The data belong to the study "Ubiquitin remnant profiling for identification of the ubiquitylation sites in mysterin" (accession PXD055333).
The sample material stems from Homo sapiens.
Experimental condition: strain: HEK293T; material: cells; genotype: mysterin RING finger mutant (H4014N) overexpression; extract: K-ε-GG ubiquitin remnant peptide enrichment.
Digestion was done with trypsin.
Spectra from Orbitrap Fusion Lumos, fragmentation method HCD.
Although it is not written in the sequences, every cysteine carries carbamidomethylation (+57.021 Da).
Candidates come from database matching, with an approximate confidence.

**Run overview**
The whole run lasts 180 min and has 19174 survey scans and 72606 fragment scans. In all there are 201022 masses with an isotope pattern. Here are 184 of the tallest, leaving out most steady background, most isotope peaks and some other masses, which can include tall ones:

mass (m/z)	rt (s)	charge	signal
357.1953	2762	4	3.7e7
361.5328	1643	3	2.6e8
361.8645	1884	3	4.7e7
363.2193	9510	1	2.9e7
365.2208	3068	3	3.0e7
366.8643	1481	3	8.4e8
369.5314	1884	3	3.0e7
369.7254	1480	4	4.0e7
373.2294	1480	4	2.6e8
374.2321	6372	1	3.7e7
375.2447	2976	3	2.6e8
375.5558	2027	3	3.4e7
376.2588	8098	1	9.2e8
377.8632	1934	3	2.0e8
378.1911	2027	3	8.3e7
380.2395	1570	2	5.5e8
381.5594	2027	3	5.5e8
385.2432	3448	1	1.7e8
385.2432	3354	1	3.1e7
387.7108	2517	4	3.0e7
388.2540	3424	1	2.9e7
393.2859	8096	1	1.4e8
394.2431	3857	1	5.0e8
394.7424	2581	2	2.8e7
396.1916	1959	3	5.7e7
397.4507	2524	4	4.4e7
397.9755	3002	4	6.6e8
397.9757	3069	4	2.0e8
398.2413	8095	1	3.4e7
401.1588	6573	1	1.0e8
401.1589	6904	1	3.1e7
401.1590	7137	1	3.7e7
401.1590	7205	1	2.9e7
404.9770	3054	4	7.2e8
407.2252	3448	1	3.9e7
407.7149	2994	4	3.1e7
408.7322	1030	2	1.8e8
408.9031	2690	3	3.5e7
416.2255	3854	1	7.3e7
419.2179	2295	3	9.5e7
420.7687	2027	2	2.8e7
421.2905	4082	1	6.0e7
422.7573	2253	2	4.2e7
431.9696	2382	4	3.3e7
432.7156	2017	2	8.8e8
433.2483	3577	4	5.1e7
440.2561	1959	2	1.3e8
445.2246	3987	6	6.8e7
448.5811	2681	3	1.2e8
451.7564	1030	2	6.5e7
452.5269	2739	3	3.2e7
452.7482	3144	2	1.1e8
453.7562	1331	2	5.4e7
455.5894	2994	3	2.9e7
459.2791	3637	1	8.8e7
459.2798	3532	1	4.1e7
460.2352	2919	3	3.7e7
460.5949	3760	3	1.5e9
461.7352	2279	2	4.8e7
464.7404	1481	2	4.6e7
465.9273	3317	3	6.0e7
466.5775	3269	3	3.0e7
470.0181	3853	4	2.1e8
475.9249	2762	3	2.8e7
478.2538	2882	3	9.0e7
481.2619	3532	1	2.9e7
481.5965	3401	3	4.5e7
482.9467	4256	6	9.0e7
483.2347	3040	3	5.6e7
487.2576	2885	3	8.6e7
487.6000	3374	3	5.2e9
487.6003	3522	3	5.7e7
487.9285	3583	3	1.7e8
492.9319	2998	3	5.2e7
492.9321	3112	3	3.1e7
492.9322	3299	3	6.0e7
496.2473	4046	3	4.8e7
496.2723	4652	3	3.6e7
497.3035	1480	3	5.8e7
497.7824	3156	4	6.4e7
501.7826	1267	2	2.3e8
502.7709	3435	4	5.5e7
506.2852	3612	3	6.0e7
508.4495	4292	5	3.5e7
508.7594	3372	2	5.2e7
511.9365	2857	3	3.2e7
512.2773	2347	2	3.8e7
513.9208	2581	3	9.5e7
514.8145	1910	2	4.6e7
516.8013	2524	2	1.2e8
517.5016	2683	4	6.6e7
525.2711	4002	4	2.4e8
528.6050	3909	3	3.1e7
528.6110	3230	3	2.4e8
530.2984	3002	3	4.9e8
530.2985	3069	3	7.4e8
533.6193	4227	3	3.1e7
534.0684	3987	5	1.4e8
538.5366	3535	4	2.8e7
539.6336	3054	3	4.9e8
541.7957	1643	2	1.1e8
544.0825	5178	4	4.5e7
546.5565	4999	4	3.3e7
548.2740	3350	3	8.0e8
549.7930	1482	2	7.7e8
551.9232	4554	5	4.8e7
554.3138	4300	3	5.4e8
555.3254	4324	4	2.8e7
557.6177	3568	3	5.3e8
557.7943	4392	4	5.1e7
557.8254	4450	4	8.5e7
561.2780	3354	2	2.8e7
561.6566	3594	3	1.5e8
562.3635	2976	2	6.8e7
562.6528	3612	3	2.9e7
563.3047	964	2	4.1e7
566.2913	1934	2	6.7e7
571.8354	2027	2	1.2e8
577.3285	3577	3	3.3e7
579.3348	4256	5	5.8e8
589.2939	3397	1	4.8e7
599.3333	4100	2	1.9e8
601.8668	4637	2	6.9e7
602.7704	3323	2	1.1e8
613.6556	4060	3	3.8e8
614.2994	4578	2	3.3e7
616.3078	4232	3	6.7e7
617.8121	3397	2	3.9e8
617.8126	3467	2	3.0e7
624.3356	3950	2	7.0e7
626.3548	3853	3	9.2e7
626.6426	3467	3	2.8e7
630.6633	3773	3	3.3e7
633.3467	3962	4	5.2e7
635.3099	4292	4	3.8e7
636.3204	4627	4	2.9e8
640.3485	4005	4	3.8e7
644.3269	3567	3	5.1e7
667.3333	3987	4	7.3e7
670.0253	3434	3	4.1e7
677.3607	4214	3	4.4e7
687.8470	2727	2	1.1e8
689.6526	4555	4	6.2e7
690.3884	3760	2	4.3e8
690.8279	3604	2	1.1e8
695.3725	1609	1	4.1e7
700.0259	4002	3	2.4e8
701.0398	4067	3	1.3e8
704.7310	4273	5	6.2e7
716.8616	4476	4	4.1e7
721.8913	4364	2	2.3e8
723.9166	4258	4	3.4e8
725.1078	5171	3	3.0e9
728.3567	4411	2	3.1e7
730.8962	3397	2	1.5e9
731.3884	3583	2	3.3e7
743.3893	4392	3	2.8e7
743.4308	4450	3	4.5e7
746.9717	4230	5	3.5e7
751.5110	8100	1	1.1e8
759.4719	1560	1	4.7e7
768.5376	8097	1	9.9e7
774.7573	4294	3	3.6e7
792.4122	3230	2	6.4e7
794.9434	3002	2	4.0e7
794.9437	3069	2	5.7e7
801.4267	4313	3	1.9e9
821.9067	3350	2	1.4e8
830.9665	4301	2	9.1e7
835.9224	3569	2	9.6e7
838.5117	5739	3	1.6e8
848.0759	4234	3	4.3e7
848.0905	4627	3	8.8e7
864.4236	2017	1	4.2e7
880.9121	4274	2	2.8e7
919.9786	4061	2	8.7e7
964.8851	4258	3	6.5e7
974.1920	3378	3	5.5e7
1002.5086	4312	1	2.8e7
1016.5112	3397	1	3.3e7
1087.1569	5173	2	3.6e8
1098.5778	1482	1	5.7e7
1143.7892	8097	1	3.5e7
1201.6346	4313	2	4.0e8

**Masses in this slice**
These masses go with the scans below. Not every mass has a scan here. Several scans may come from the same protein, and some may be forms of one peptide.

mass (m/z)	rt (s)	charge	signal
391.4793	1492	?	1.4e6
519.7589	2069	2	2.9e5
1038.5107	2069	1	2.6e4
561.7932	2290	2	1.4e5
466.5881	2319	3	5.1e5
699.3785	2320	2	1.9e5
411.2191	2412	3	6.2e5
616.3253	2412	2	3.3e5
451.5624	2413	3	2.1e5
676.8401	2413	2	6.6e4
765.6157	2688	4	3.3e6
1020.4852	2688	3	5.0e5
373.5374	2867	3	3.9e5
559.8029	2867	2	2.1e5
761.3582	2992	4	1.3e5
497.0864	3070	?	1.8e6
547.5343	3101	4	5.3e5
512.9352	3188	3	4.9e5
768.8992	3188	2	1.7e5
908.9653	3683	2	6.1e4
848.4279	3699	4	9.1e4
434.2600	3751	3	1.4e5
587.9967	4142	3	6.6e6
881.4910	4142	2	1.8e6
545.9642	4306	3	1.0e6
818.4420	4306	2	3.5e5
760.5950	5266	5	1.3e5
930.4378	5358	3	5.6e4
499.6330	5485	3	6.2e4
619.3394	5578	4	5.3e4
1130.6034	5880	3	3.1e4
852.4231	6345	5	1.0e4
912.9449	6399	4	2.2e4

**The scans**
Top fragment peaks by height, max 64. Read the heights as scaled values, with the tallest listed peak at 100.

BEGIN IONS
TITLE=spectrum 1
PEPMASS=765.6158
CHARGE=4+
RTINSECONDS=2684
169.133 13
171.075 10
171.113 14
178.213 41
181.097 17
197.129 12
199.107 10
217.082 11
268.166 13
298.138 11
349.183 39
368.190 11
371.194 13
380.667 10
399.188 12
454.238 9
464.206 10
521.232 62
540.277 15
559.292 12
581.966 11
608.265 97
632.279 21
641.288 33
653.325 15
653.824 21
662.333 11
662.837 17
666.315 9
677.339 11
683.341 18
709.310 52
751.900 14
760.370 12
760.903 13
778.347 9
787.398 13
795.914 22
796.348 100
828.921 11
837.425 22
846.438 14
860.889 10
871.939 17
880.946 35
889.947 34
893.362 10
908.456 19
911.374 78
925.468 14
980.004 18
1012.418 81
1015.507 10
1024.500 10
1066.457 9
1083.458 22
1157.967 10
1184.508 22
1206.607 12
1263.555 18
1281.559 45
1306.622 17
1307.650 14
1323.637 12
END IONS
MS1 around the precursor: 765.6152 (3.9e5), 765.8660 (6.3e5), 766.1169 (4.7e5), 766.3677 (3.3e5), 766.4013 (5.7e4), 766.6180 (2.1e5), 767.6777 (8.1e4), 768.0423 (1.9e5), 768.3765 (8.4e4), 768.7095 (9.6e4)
Assignments: y3 +SSR at 349.18 | y4 +D at 464.21 | y5 +G at 521.23 | y6 +S at 608.27 | y7 +T at 709.31 | y8 +S at 796.35 | y9 +D at 911.37 | y10 +T at 1012.42 | y11 +A at 1083.46 | y12 +T at 1184.51 | y13 +P at 1281.56 | y13++ at 641.29 | b6 at 683.34 | b7 +K[GG] at 925.47 | b11 at 1323.64 | b11++ at 662.33 | b14++ +PVA at 795.91 | b15++ +T at 846.44 | b16++ +S at 889.95 | y8-H2O at 778.35 | y9-H2O at 893.36 | y13-H2O at 1263.56 | y13-H2O++ at 632.28 | b3-H2O at 368.19 | b6-NH3 at 666.32 | b7-NH3 at 908.46 | b7-H2O++ at 454.24 | b11-NH3 at 1306.62 | b11-H2O++ at 653.33 | b11-NH3++ at 653.82 | b14-NH3++ at 787.40 | b15-H2O++ at 837.43 | b16-H2O++ at 880.95 | b18-H2O++ at 980.00 | b19-H2O++ at 1015.51 | PV-CO internal at 169.13 | VA internal at 171.11 | TP-H2O internal at 181.10 | PV internal at 197.13 | TP internal at 199.11 | TD internal at 217.08 | PVA internal at 268.17 | PAE internal at 298.14 | PTAT internal at 371.19 | PAET internal at 399.19 | PAEK[GG] internal at 540.28 | b11++ M+1 at 662.84
Sequence: QEKPAEK[GG]PAETPVATSPTATDSTSGDSSR
Confidence: 99%
Protein: UV excision repair protein RAD23 homolog B (RAD23B, P54727)

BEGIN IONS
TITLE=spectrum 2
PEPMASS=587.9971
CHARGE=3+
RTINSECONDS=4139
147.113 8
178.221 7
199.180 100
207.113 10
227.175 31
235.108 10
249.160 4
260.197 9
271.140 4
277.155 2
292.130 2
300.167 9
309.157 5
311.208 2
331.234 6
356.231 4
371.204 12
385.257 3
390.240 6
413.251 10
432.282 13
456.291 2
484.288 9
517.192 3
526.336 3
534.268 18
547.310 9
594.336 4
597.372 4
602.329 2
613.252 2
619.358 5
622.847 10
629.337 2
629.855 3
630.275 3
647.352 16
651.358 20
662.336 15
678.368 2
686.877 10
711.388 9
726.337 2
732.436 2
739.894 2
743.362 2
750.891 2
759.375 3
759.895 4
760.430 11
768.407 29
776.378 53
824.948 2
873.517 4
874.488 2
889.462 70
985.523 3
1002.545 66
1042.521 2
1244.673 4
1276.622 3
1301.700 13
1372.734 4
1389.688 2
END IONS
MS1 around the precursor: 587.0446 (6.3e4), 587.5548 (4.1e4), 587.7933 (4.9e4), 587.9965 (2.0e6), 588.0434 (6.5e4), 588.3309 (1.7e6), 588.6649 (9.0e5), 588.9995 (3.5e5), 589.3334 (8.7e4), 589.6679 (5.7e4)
Assignments: y1 +K at 147.11 | y2 +L at 260.20 | y3 +A at 331.23 | y4 +T at 432.28 | y5 +D at 547.31 | y6 +D at 662.34 | y7 +N at 776.38 | y8 +L at 889.46 | y9 +I at 1002.55 | y10 +K[GG] at 1244.67 | y10++ at 622.85 | y11 +G at 1301.70 | y11++ at 651.36 | y12 +A at 1372.73 | y12++ at 686.88 | y13++ +Y at 768.41 | y14++ +I at 824.95 | b2 +LI at 227.18 | b3 +Y at 390.24 | b6 +AGK[GG] at 760.43 | b7 +I at 873.52 | y9-NH3 at 985.52 | y12-NH3++ at 678.37 | y13-NH3++ at 759.90 | a2 at 199.18 | a6 at 732.44 | YA-CO internal at 207.11 | YA internal at 235.11 | IY-CO internal at 249.16 | IY internal at 277.16 | YAG internal at 292.13 | GK[GG] internal at 300.17 | K[GG]I internal at 356.23 | AGK[GG] internal at 371.20 | GK[GG]I internal at 413.25 | AGK[GG]I internal at 484.29 | GK[GG]IL internal at 526.34 | YAGK[GG] internal at 534.27
Sequence: LIYAGK[GG]ILNDDTALK
Confidence: 99%
Protein: UV excision repair protein RAD23 homolog B (RAD23B, P54727)

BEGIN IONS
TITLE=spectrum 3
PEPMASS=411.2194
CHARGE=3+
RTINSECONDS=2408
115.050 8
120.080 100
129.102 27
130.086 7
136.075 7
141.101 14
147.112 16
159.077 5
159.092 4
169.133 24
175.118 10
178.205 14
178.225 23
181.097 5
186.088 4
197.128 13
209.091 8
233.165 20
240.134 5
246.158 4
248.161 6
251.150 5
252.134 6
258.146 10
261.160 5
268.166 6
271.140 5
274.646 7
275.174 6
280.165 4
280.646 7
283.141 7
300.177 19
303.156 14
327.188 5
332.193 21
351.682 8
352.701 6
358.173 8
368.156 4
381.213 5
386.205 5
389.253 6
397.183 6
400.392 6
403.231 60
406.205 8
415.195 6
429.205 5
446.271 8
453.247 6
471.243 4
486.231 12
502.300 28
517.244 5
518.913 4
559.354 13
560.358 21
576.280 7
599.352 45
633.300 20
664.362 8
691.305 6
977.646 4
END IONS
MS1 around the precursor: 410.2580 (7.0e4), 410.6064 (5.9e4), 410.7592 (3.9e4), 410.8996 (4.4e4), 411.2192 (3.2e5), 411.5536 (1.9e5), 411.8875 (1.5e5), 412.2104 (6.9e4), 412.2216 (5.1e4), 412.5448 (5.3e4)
Assignments: y1 +K at 147.11 | y2 +Q at 275.17 | y3 +G at 332.19 | y4 +A at 403.23 | y5 +V at 502.30 | y6 +P at 599.35 | y6++ at 300.18 | b3 +GK[GG]D at 415.20 | b4 +A at 486.23 | b5 +F at 633.30 | y1-H2O at 129.10 | y1-NH3 at 130.09 | y2-NH3 at 258.15 | y4-NH3 at 386.21 | b2-NH3 at 283.14 | b3-H2O at 397.18 | b7-H2O++ at 406.21 | PV-CO internal at 169.13 | GQ internal at 186.09 | PV internal at 197.13 | PVA internal at 268.17 | K[GG]D internal at 358.17 | PVAGQ internal at 453.25 | K[GG]DAF internal at 576.28 | imm. F at 120.08
Sequence: GK[GG]DAFPVAGQK
Confidence: 99%
Protein: UV excision repair protein RAD23 homolog B (RAD23B, P54727)

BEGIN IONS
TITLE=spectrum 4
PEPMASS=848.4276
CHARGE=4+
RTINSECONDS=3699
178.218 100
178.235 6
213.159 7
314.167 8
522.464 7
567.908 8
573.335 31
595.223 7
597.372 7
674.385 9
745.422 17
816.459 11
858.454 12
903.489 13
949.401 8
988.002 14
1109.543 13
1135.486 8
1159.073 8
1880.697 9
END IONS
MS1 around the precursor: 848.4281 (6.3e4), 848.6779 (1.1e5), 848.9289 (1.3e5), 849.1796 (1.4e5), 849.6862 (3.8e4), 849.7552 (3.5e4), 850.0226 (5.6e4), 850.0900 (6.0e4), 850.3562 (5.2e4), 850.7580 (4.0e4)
Assignments: no assignments
Sequence: unknown

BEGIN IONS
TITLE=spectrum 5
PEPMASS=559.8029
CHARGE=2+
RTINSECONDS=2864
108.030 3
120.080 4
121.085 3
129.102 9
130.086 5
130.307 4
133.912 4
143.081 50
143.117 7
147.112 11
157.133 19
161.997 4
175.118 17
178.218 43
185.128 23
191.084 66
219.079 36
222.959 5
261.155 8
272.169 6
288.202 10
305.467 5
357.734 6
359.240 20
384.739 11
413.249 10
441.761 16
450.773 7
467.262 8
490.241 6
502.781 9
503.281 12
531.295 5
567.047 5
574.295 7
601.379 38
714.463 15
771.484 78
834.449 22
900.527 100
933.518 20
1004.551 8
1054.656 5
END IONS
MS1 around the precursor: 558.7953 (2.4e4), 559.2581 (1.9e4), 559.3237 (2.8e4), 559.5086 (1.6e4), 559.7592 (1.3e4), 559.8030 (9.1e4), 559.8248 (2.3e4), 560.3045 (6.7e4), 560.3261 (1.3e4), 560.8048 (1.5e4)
Assignments: y1 +R at 175.12 | y2 +L at 288.20 | y3 +A at 359.24 | y4 +K[GG] at 601.38 | y5 +L at 714.46 | y5++ at 357.73 | y6 +G at 771.48 | y7 +E at 900.53 | y7++ at 450.77 | b2 +SM at 219.08 | y7-H2O++ at 441.76 | a2 at 191.08 | AL-CO internal at 157.13 | AL internal at 185.13 | GLK[GG] internal at 413.25
Sequence: SMEGLK[GG]ALR
Confidence: 99%
Protein: Proteasome assembly chaperone 3 (PSMG3, Q9BT73)

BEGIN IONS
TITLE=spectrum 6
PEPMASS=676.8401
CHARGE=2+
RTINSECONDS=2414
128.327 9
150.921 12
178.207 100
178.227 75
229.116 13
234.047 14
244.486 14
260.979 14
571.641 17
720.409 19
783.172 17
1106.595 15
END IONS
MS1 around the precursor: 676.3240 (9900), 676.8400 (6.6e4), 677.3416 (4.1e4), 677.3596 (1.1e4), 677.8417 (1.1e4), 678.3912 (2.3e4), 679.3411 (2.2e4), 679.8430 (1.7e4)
Assignments: y5 at 720.41 | b2 +LD at 229.12
Sequence: LDSSETTMVK[GG]K
Confidence: 55%
Competing matches: LDSSETTMVKK[GG] (confidence 5%)
Protein: SUMO-activating enzyme subunit 1 (SAE1, Q9UBE0), if the peptide is right

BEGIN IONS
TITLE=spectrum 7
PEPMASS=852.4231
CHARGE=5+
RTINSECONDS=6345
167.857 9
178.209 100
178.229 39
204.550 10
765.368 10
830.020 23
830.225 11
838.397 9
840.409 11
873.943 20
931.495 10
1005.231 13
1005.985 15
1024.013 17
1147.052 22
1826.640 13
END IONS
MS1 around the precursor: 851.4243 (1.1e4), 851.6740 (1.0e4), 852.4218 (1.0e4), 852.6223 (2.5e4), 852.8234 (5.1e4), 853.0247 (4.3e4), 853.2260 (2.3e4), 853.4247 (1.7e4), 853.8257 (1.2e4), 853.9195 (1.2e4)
Assignments: no assignments
Sequence: no reliable match

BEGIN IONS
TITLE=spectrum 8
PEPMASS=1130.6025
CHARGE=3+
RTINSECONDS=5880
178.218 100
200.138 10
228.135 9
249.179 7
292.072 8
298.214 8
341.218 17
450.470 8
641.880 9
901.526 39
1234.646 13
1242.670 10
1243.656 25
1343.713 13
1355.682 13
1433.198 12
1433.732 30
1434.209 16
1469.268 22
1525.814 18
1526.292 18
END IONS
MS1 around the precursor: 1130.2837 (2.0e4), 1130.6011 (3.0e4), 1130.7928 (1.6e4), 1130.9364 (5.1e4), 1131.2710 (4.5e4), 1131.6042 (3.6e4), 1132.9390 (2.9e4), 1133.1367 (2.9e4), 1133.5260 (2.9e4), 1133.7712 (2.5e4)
Assignments: y8 at 901.53 | y11 +PED at 1242.67 | y12 +T at 1343.71 | b2 +NL at 228.14 | b3 +I at 341.22 | a2 at 200.14 | ILA internal at 298.21
Sequence: NLILAGVK[GG]GLTMLDHEQVTPEDPGAQFLIR
Confidence: 60%
Protein: SUMO-activating enzyme subunit 1 (SAE1, Q9UBE0), if the peptide is right

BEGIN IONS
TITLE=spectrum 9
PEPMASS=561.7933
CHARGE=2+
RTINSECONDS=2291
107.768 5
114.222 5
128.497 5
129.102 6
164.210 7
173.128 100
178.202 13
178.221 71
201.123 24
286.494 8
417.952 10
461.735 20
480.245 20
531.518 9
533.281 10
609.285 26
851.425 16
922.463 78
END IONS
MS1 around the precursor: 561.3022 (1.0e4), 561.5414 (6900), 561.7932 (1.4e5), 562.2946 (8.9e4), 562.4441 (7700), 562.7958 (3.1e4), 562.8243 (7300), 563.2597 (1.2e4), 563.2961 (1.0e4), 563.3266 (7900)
Assignments: y4 at 480.25 | y5 +E at 609.29 | y6 +K[GG] at 851.43 | y7 +A at 922.46 | y7++ at 461.74 | b2 +SI at 201.12 | y1-H2O at 129.10 | a2 at 173.13
Sequence: SIAK[GG]EGFEK
Confidence: 99%
Protein: 60 kDa heat shock protein, mitochondrial (HSPD1, P10809)

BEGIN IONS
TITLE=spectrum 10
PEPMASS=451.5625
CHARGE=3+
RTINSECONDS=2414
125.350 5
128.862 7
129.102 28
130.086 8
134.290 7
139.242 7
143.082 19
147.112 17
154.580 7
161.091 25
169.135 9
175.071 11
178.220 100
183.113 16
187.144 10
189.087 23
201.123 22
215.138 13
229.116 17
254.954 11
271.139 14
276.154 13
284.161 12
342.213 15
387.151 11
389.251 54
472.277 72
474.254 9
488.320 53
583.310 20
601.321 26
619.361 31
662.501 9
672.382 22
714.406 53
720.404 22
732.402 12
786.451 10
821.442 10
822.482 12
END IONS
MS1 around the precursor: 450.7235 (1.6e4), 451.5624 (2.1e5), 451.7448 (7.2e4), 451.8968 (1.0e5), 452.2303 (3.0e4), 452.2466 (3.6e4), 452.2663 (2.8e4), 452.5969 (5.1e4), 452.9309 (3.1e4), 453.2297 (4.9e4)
Assignments: y1 +K at 147.11 | y2 +K[GG] at 389.25 | y3 +V at 488.32 | y4 +M at 619.36 | y5 +T at 720.40 | y6 +T at 821.44 | b2 +LD at 229.12 | y1-H2O at 129.10 | y1-NH3 at 130.09 | a2 at 201.12
Sequence: LDSSETTMVK[GG]K
Confidence: 99%
Protein: SUMO-activating enzyme subunit 1 (SAE1, Q9UBE0)

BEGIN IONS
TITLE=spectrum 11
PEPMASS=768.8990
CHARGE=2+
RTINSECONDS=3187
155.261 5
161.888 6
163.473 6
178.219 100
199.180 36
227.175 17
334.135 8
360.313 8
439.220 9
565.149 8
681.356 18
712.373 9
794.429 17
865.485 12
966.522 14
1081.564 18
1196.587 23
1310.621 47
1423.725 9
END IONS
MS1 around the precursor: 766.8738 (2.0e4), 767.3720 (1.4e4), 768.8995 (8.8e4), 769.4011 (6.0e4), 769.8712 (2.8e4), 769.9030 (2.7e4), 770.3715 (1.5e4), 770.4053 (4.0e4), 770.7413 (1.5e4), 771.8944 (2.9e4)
Assignments: y3 +EYK at 439.22 | y4 +K[GG] at 681.36 | y5 +L at 794.43 | y6 +A at 865.49 | y7 +T at 966.52 | y8 +D at 1081.56 | y9 +D at 1196.59 | y10 +N at 1310.62 | y11 +L at 1423.73 | b2 +IL at 227.18 | a2 at 199.18
Sequence: ILNDDTALK[GG]EYK
Confidence: 98%
Protein: UV excision repair protein RAD23 homolog B (RAD23B, P54727)

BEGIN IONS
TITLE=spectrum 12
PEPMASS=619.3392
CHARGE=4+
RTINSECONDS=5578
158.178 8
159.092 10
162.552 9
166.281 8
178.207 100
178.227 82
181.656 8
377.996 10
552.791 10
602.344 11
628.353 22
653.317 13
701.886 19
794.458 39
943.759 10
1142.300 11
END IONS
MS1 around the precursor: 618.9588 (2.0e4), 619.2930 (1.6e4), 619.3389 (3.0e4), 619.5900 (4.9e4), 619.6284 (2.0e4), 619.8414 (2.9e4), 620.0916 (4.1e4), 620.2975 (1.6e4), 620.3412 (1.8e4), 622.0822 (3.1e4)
Assignments: y6 at 794.46 | y11++ at 628.35 | y12++ +F at 701.89
Sequence: QAAGK[GG]IFEIFGPVAHPFYVLR
Confidence: 60%
Protein: H/ACA ribonucleoprotein complex non-core subunit NAF1 (NAF1, Q96HR8), if the peptide is right

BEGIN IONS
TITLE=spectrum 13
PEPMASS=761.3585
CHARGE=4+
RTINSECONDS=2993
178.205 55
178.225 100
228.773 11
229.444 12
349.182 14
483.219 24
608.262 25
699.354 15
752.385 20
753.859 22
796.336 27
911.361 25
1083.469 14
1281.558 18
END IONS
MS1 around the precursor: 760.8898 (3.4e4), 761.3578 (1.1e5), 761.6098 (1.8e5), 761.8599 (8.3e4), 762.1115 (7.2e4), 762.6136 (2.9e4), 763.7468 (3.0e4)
Against scan 1, this peptide measures about 17.03 Da lighter. Recurring here: that scan's y3, y6, y8, y9, y11 and y13.
Assignments: y3 +SSR at 349.18 | y6 +SGD at 608.26 | y8 +ST at 796.34 | y9 +D at 911.36 | y11 +AT at 1083.47 | y13 +PT at 1281.56 | b3 +[Gln->pyro-Glu]-QEK[GG] at 483.22
Sequence: [Gln->pyro-Glu]-QEK[GG]PAEKPAETPVATSPTATDSTSGDSSR
Confidence: 85%
Protein: UV excision repair protein RAD23 homolog B (RAD23B, P54727)

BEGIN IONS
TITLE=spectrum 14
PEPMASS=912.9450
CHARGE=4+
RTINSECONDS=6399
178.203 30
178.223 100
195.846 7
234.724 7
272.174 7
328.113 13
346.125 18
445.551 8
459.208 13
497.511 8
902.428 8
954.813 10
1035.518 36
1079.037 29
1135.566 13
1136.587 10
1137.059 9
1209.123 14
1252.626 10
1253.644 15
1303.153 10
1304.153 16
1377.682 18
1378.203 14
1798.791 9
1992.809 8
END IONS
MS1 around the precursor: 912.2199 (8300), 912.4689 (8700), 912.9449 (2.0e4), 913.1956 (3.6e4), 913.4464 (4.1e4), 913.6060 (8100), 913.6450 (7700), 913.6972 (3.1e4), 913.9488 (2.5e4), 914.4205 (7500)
Assignments: y2 +PR at 272.17 | y17++ at 1035.52 | y18++ +S at 1079.04 | y19++ +L at 1135.57 | y20++ +F at 1209.12 | y21++ +S at 1252.63 | y22++ +T at 1303.15 | b3 +DTE at 346.13 | b4 +I at 459.21 | b3-H2O at 328.11
Sequence: DTEIFYQFTSFLSPGIIYHCDLTKEELEPR
Confidence: 90%
Protein: Prolyl endopeptidase (PREP, P48147)

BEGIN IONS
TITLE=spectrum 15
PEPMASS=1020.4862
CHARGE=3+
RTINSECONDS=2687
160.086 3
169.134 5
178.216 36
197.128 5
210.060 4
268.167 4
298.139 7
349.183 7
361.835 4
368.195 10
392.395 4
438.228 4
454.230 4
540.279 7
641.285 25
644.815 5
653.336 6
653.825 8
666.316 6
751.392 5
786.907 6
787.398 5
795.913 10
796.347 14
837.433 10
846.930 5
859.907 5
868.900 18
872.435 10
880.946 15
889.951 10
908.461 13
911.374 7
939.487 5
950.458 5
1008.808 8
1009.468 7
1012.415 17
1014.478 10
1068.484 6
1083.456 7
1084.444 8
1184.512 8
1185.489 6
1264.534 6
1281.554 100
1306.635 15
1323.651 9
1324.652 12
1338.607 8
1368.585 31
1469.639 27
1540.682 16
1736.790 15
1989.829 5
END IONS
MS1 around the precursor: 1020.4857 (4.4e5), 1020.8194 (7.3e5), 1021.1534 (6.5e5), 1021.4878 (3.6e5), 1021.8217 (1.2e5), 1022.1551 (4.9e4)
The same neutral mass as scan 1, in a different charge state and at about the same time. Shared peaks include scan 1's y3, y8, y9, y10, y11, y12, y13 and y13++.
Assignments: y3 +SSR at 349.18 | y8 at 796.35 | y9 +D at 911.37 | y10 +T at 1012.42 | y11 +A at 1083.46 | y12 +T at 1184.51 | y13 +P at 1281.55 | y13++ at 641.29 | y14 +S at 1368.59 | y15 +T at 1469.64 | y16 +A at 1540.68 | y18 +PV at 1736.79 | y18++ at 868.90 | b11 at 1323.65 | b14++ +PVA at 795.91 | b16++ +TS at 889.95 | y13-NH3 at 1264.53 | y18-H2O++ at 859.91 | b3-H2O at 368.20 | b6-NH3 at 666.32 | b7-NH3 at 908.46 | b7-H2O++ at 454.23 | b11-NH3 at 1306.64 | b11-H2O++ at 653.34 | b11-NH3++ at 653.83 | b13-H2O++ at 751.39 | b14-H2O++ at 786.91 | b14-NH3++ at 787.40 | b15-H2O++ at 837.43 | b16-H2O++ at 880.95 | parent-H2O+++ at 1014.48 | PV-CO internal at 169.13 | PV internal at 197.13 | PVA internal at 268.17 | PAE internal at 298.14 | PAEK[GG] internal at 540.28 | b11 M+1 at 1324.65
Sequence: QEKPAEK[GG]PAETPVATSPTATDSTSGDSSR
Confidence: 90%
Protein: UV excision repair protein RAD23 homolog B (RAD23B, P54727)

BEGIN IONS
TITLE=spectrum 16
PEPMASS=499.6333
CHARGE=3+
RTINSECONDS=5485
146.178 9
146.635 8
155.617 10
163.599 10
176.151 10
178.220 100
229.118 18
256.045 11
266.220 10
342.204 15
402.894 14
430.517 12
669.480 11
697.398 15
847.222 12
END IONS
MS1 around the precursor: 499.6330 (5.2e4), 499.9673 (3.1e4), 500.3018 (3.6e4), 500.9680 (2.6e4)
Assignments: y6 at 697.40 | b2 +ID at 229.12 | b3 +L at 342.20
Sequence: IDLIVFVVNLHSK
Confidence: 90%
Protein: Centromere protein M (CENPM, Q9NSP4)

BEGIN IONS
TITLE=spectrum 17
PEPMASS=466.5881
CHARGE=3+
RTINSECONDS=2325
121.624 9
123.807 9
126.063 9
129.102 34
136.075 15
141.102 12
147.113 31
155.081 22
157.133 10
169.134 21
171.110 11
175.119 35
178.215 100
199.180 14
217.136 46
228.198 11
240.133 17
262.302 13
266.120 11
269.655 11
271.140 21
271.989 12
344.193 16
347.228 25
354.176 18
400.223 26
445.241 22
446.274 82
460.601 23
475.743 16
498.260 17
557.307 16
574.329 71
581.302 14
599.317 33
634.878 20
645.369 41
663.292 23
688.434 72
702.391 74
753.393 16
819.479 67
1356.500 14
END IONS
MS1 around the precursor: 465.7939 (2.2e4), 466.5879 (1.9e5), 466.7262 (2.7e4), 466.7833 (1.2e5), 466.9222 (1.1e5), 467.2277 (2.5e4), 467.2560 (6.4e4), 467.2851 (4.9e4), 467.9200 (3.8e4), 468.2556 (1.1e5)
Assignments: y1 +R at 175.12 | y4 +SAL at 446.27 | y5 +Q at 574.33 | y6 +A at 645.37 | y7 +G at 702.39 | y8++ +P at 400.22 | b2 +TK[GG] at 344.19 | b3 +T at 445.24 | b5 +PG at 599.32 | b7 +PG at 753.39 | y5-NH3 at 557.31 | b5-H2O at 581.30 | PGAQ internal at 354.18
Sequence: TK[GG]TPGPGAQSALR
Confidence: 99%
Protein: Small ribosomal subunit protein uS11 (RPS14, P62263)

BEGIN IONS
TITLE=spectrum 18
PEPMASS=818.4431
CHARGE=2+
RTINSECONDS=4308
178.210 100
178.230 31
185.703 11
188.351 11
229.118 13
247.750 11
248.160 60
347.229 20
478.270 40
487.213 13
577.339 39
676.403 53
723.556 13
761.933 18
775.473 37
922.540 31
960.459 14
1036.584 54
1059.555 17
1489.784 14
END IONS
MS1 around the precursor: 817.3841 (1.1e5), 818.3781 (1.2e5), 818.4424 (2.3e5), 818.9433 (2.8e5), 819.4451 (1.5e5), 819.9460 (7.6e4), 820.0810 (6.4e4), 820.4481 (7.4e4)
Assignments: y2 +TK at 248.16 | y3 +V at 347.23 | y4 +M at 478.27 | y5 +V at 577.34 | y6 +V at 676.40 | y7 +V at 775.47 | y8 +F at 922.54 | y9 +N at 1036.58 | b2 +ID at 229.12 | b8 at 1059.56 | b12 at 1489.78 | DEK[GG] internal at 487.21
Sequence: IDEK[GG]NFVVVMVTK
Confidence: 99%
Protein: UV excision repair protein RAD23 homolog B (RAD23B, P54727) (or a close relative)

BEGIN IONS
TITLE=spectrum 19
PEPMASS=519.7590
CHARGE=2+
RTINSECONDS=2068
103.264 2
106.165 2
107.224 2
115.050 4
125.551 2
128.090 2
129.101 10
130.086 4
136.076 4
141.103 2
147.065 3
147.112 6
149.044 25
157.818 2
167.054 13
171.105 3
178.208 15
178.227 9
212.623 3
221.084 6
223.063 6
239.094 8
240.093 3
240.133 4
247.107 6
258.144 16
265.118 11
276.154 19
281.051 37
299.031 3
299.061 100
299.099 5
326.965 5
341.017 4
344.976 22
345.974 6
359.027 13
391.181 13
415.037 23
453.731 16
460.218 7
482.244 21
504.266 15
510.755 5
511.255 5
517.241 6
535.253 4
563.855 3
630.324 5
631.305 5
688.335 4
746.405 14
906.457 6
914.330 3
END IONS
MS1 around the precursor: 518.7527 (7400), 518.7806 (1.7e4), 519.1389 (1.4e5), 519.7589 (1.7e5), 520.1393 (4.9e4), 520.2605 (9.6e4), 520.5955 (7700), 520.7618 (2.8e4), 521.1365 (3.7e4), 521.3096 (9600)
Assignments: y1 +K at 147.11 | y2 +E at 276.15 | y3 +D at 391.18 | y4 +I at 504.27 | y5 +K[GG] at 746.41 | b3 +EYK[GG] at 535.25 | y1-H2O at 129.10 | y1-NH3 at 130.09 | y2-H2O at 258.14 | b3-H2O at 517.24 | b4-H2O at 630.32 | b4-NH3 at 631.31 | a2 at 265.12 | parent-H2O++ at 510.76 | imm. Y at 136.08 | parent-H2O++ M+1 at 511.26
Sequence: EYK[GG]IDEK
Confidence: 99%
Protein: UV excision repair protein RAD23 homolog B (RAD23B, P54727)

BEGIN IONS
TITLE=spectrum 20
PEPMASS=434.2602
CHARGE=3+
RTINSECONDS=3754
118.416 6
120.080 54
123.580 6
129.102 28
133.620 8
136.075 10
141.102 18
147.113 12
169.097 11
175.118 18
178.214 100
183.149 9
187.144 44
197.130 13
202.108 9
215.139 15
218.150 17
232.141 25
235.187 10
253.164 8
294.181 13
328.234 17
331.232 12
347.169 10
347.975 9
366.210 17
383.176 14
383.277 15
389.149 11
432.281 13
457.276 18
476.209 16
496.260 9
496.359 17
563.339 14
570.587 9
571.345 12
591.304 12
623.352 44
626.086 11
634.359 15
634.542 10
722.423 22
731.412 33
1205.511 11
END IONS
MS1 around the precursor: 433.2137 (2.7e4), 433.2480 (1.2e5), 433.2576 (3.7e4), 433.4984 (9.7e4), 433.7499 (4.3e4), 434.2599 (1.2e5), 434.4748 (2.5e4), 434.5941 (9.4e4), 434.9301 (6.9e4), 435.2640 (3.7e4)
Assignments: y1 +K at 147.11 | y2 +A at 218.15 | y3 +I at 331.23 | y4 +T at 432.28 | y6 +AM at 634.36 | y7 +P at 731.41 | y7++ at 366.21 | b2 +TL at 215.14 | b3 +K[GG] at 457.28 | y1-H2O at 129.10 | b2-H2O at 197.13 | a2 at 187.14
Sequence: TLK[GG]IPAMTIAK
Confidence: 99%
Protein: 60 kDa heat shock protein, mitochondrial (HSPD1, P10809)

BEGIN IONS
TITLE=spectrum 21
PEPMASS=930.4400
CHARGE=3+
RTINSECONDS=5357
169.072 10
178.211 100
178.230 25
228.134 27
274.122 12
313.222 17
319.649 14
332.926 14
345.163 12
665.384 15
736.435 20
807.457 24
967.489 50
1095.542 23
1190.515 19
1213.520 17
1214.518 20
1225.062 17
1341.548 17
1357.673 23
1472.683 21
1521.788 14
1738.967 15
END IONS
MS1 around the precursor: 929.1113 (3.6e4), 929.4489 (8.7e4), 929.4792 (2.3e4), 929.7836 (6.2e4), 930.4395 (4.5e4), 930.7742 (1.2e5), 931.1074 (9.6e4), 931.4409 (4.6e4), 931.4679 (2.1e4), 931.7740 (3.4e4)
Assignments: y5 at 665.38 | y6 +A at 736.44 | y7 +A at 807.46 | y8 +C at 967.49 | y9 +Q at 1095.54 | y12 +DDF at 1472.68 | y19++ at 1225.06 | b3 +GGI at 228.13
Sequence: GGILANK[GG]QNCFDDFQCAAEYLIK
Confidence: 90%
Protein: Prolyl endopeptidase (PREP, P48147)

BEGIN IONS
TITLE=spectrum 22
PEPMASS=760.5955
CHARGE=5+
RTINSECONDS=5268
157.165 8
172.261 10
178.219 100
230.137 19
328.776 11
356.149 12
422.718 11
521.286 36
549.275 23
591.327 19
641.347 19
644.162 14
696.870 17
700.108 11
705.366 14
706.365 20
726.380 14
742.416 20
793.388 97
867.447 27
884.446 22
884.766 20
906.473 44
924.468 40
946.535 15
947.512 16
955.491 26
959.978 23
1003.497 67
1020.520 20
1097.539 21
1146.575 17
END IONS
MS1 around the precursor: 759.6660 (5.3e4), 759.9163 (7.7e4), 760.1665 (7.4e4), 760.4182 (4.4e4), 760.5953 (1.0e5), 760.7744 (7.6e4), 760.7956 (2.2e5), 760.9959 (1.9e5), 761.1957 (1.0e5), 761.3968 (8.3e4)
Assignments: y4 at 591.33 | y5 +D at 706.37 | y6 +S at 793.39 | y7 +I at 906.47 | y16++ at 924.47 | y17++ +A at 959.98 | y18++ +S at 1003.50 | b7 at 742.42 | b10 +PEE at 1097.54 | b10++ at 549.28 | b12++ +IA at 641.35 | b13++ +Q at 705.37 | PEE internal at 356.15
Sequence: QSKPVTTPEEIAQVATISAN[Deamidated]GDKEIGNIISDAMK[GG]K
Confidence: 55%
Competing matches: QSKPVTTPEEIAQVATISANGDKEIGN[Deamidated]IISDAMK[GG]K (confidence 35%)
Protein: 60 kDa heat shock protein, mitochondrial (HSPD1, P10809)

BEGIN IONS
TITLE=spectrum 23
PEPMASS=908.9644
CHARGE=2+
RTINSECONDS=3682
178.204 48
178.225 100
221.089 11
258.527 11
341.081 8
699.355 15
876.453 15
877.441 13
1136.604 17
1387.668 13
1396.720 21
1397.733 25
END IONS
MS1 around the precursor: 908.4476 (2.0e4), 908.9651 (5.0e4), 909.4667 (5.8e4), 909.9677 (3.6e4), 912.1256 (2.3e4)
Assignments: y7 at 876.45 | y9 +FI at 1136.60 | y11 +PY at 1396.72 | b2 +GY at 221.09 | y11 M+1 at 1397.73
Sequence: GYISPYFINTSK[GG]GQK
Confidence: 85%
Competing matches: GYISPYFINTSKGQK[GG] (confidence 5%)
Protein: 60 kDa heat shock protein, mitochondrial (HSPD1, P10809)

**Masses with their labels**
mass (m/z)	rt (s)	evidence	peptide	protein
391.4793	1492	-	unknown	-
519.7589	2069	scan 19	EYK[GG]IDEK	RAD23B
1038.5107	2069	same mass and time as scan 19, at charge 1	EYK[GG]IDEK	RAD23B
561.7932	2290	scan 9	SIAK[GG]EGFEK	HSPD1
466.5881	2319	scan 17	TK[GG]TPGPGAQSALR	RPS14
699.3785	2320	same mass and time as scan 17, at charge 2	TK[GG]TPGPGAQSALR	RPS14
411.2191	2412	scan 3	GK[GG]DAFPVAGQK	RAD23B
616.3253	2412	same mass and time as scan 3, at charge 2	GK[GG]DAFPVAGQK	RAD23B
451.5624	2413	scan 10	LDSSETTMVK[GG]K	SAE1
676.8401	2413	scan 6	LDSSETTMVK[GG]K (uncertain)	SAE1, if the peptide is right
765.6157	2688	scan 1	QEKPAEK[GG]PAETPVATSPTATDSTSGDSSR	RAD23B
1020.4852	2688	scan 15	QEKPAEK[GG]PAETPVATSPTATDSTSGDSSR	RAD23B
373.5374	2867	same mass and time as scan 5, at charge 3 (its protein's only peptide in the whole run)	SMEGLK[GG]ALR	PSMG3 (rests on one peptide)
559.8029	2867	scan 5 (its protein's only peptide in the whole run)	SMEGLK[GG]ALR	PSMG3 (rests on one peptide)
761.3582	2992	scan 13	[Gln->pyro-Glu]-QEK[GG]PAEKPAETPVATSPTATDSTSGDSSR	RAD23B
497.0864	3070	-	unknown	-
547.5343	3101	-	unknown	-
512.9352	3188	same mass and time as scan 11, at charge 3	ILNDDTALK[GG]EYK	RAD23B
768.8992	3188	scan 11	ILNDDTALK[GG]EYK	RAD23B
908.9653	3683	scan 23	GYISPYFINTSK[GG]GQK (site uncertain)	HSPD1
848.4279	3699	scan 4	unknown	-
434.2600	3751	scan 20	TLK[GG]IPAMTIAK	HSPD1
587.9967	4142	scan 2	LIYAGK[GG]ILNDDTALK	RAD23B
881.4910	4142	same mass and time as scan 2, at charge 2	LIYAGK[GG]ILNDDTALK	RAD23B
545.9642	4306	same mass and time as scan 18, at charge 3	IDEK[GG]NFVVVMVTK	RAD23B (or a close relative)
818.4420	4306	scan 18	IDEK[GG]NFVVVMVTK	RAD23B (or a close relative)
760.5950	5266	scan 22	QSKPVTTPEEIAQVATISAN[Deamidated]GDKEIGNIISDAMK[GG]K (uncertain)	HSPD1
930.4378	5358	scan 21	GGILANK[GG]QNCFDDFQCAAEYLIK	PREP
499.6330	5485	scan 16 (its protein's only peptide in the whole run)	IDLIVFVVNLHSK	CENPM (rests on one peptide)
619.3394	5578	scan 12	QAAGK[GG]IFEIFGPVAHPFYVLR (uncertain)	NAF1, if the peptide is right
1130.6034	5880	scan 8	NLILAGVK[GG]GLTMLDHEQVTPEDPGAQFLIR (uncertain)	SAE1, if the peptide is right
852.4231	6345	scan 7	unknown	-
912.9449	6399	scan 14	DTEIFYQFTSFLSPGIIYHCDLTKEELEPR	PREP

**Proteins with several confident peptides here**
- Scans 1, 2, 3, 11, 13, 15, 18 and 19: 6 peptides of UV excision repair protein RAD23 homolog B (RAD23B, P54727). These scans cover residues 35-76 and 145-173 of its 409 residues. 1 of the peptides could also come from a close relative.
- Scans 9, 20, 22 and 23: 4 peptides of 60 kDa heat shock protein, mitochondrial (HSPD1, P10809). These scans cover residues 122-130, 158-192, 222-236 and 471-481 of its 573 residues.
- Scans 14 and 21: 2 peptides of Prolyl endopeptidase (PREP, P48147). These scans cover residues 391-420 and 517-539 of its 710 residues.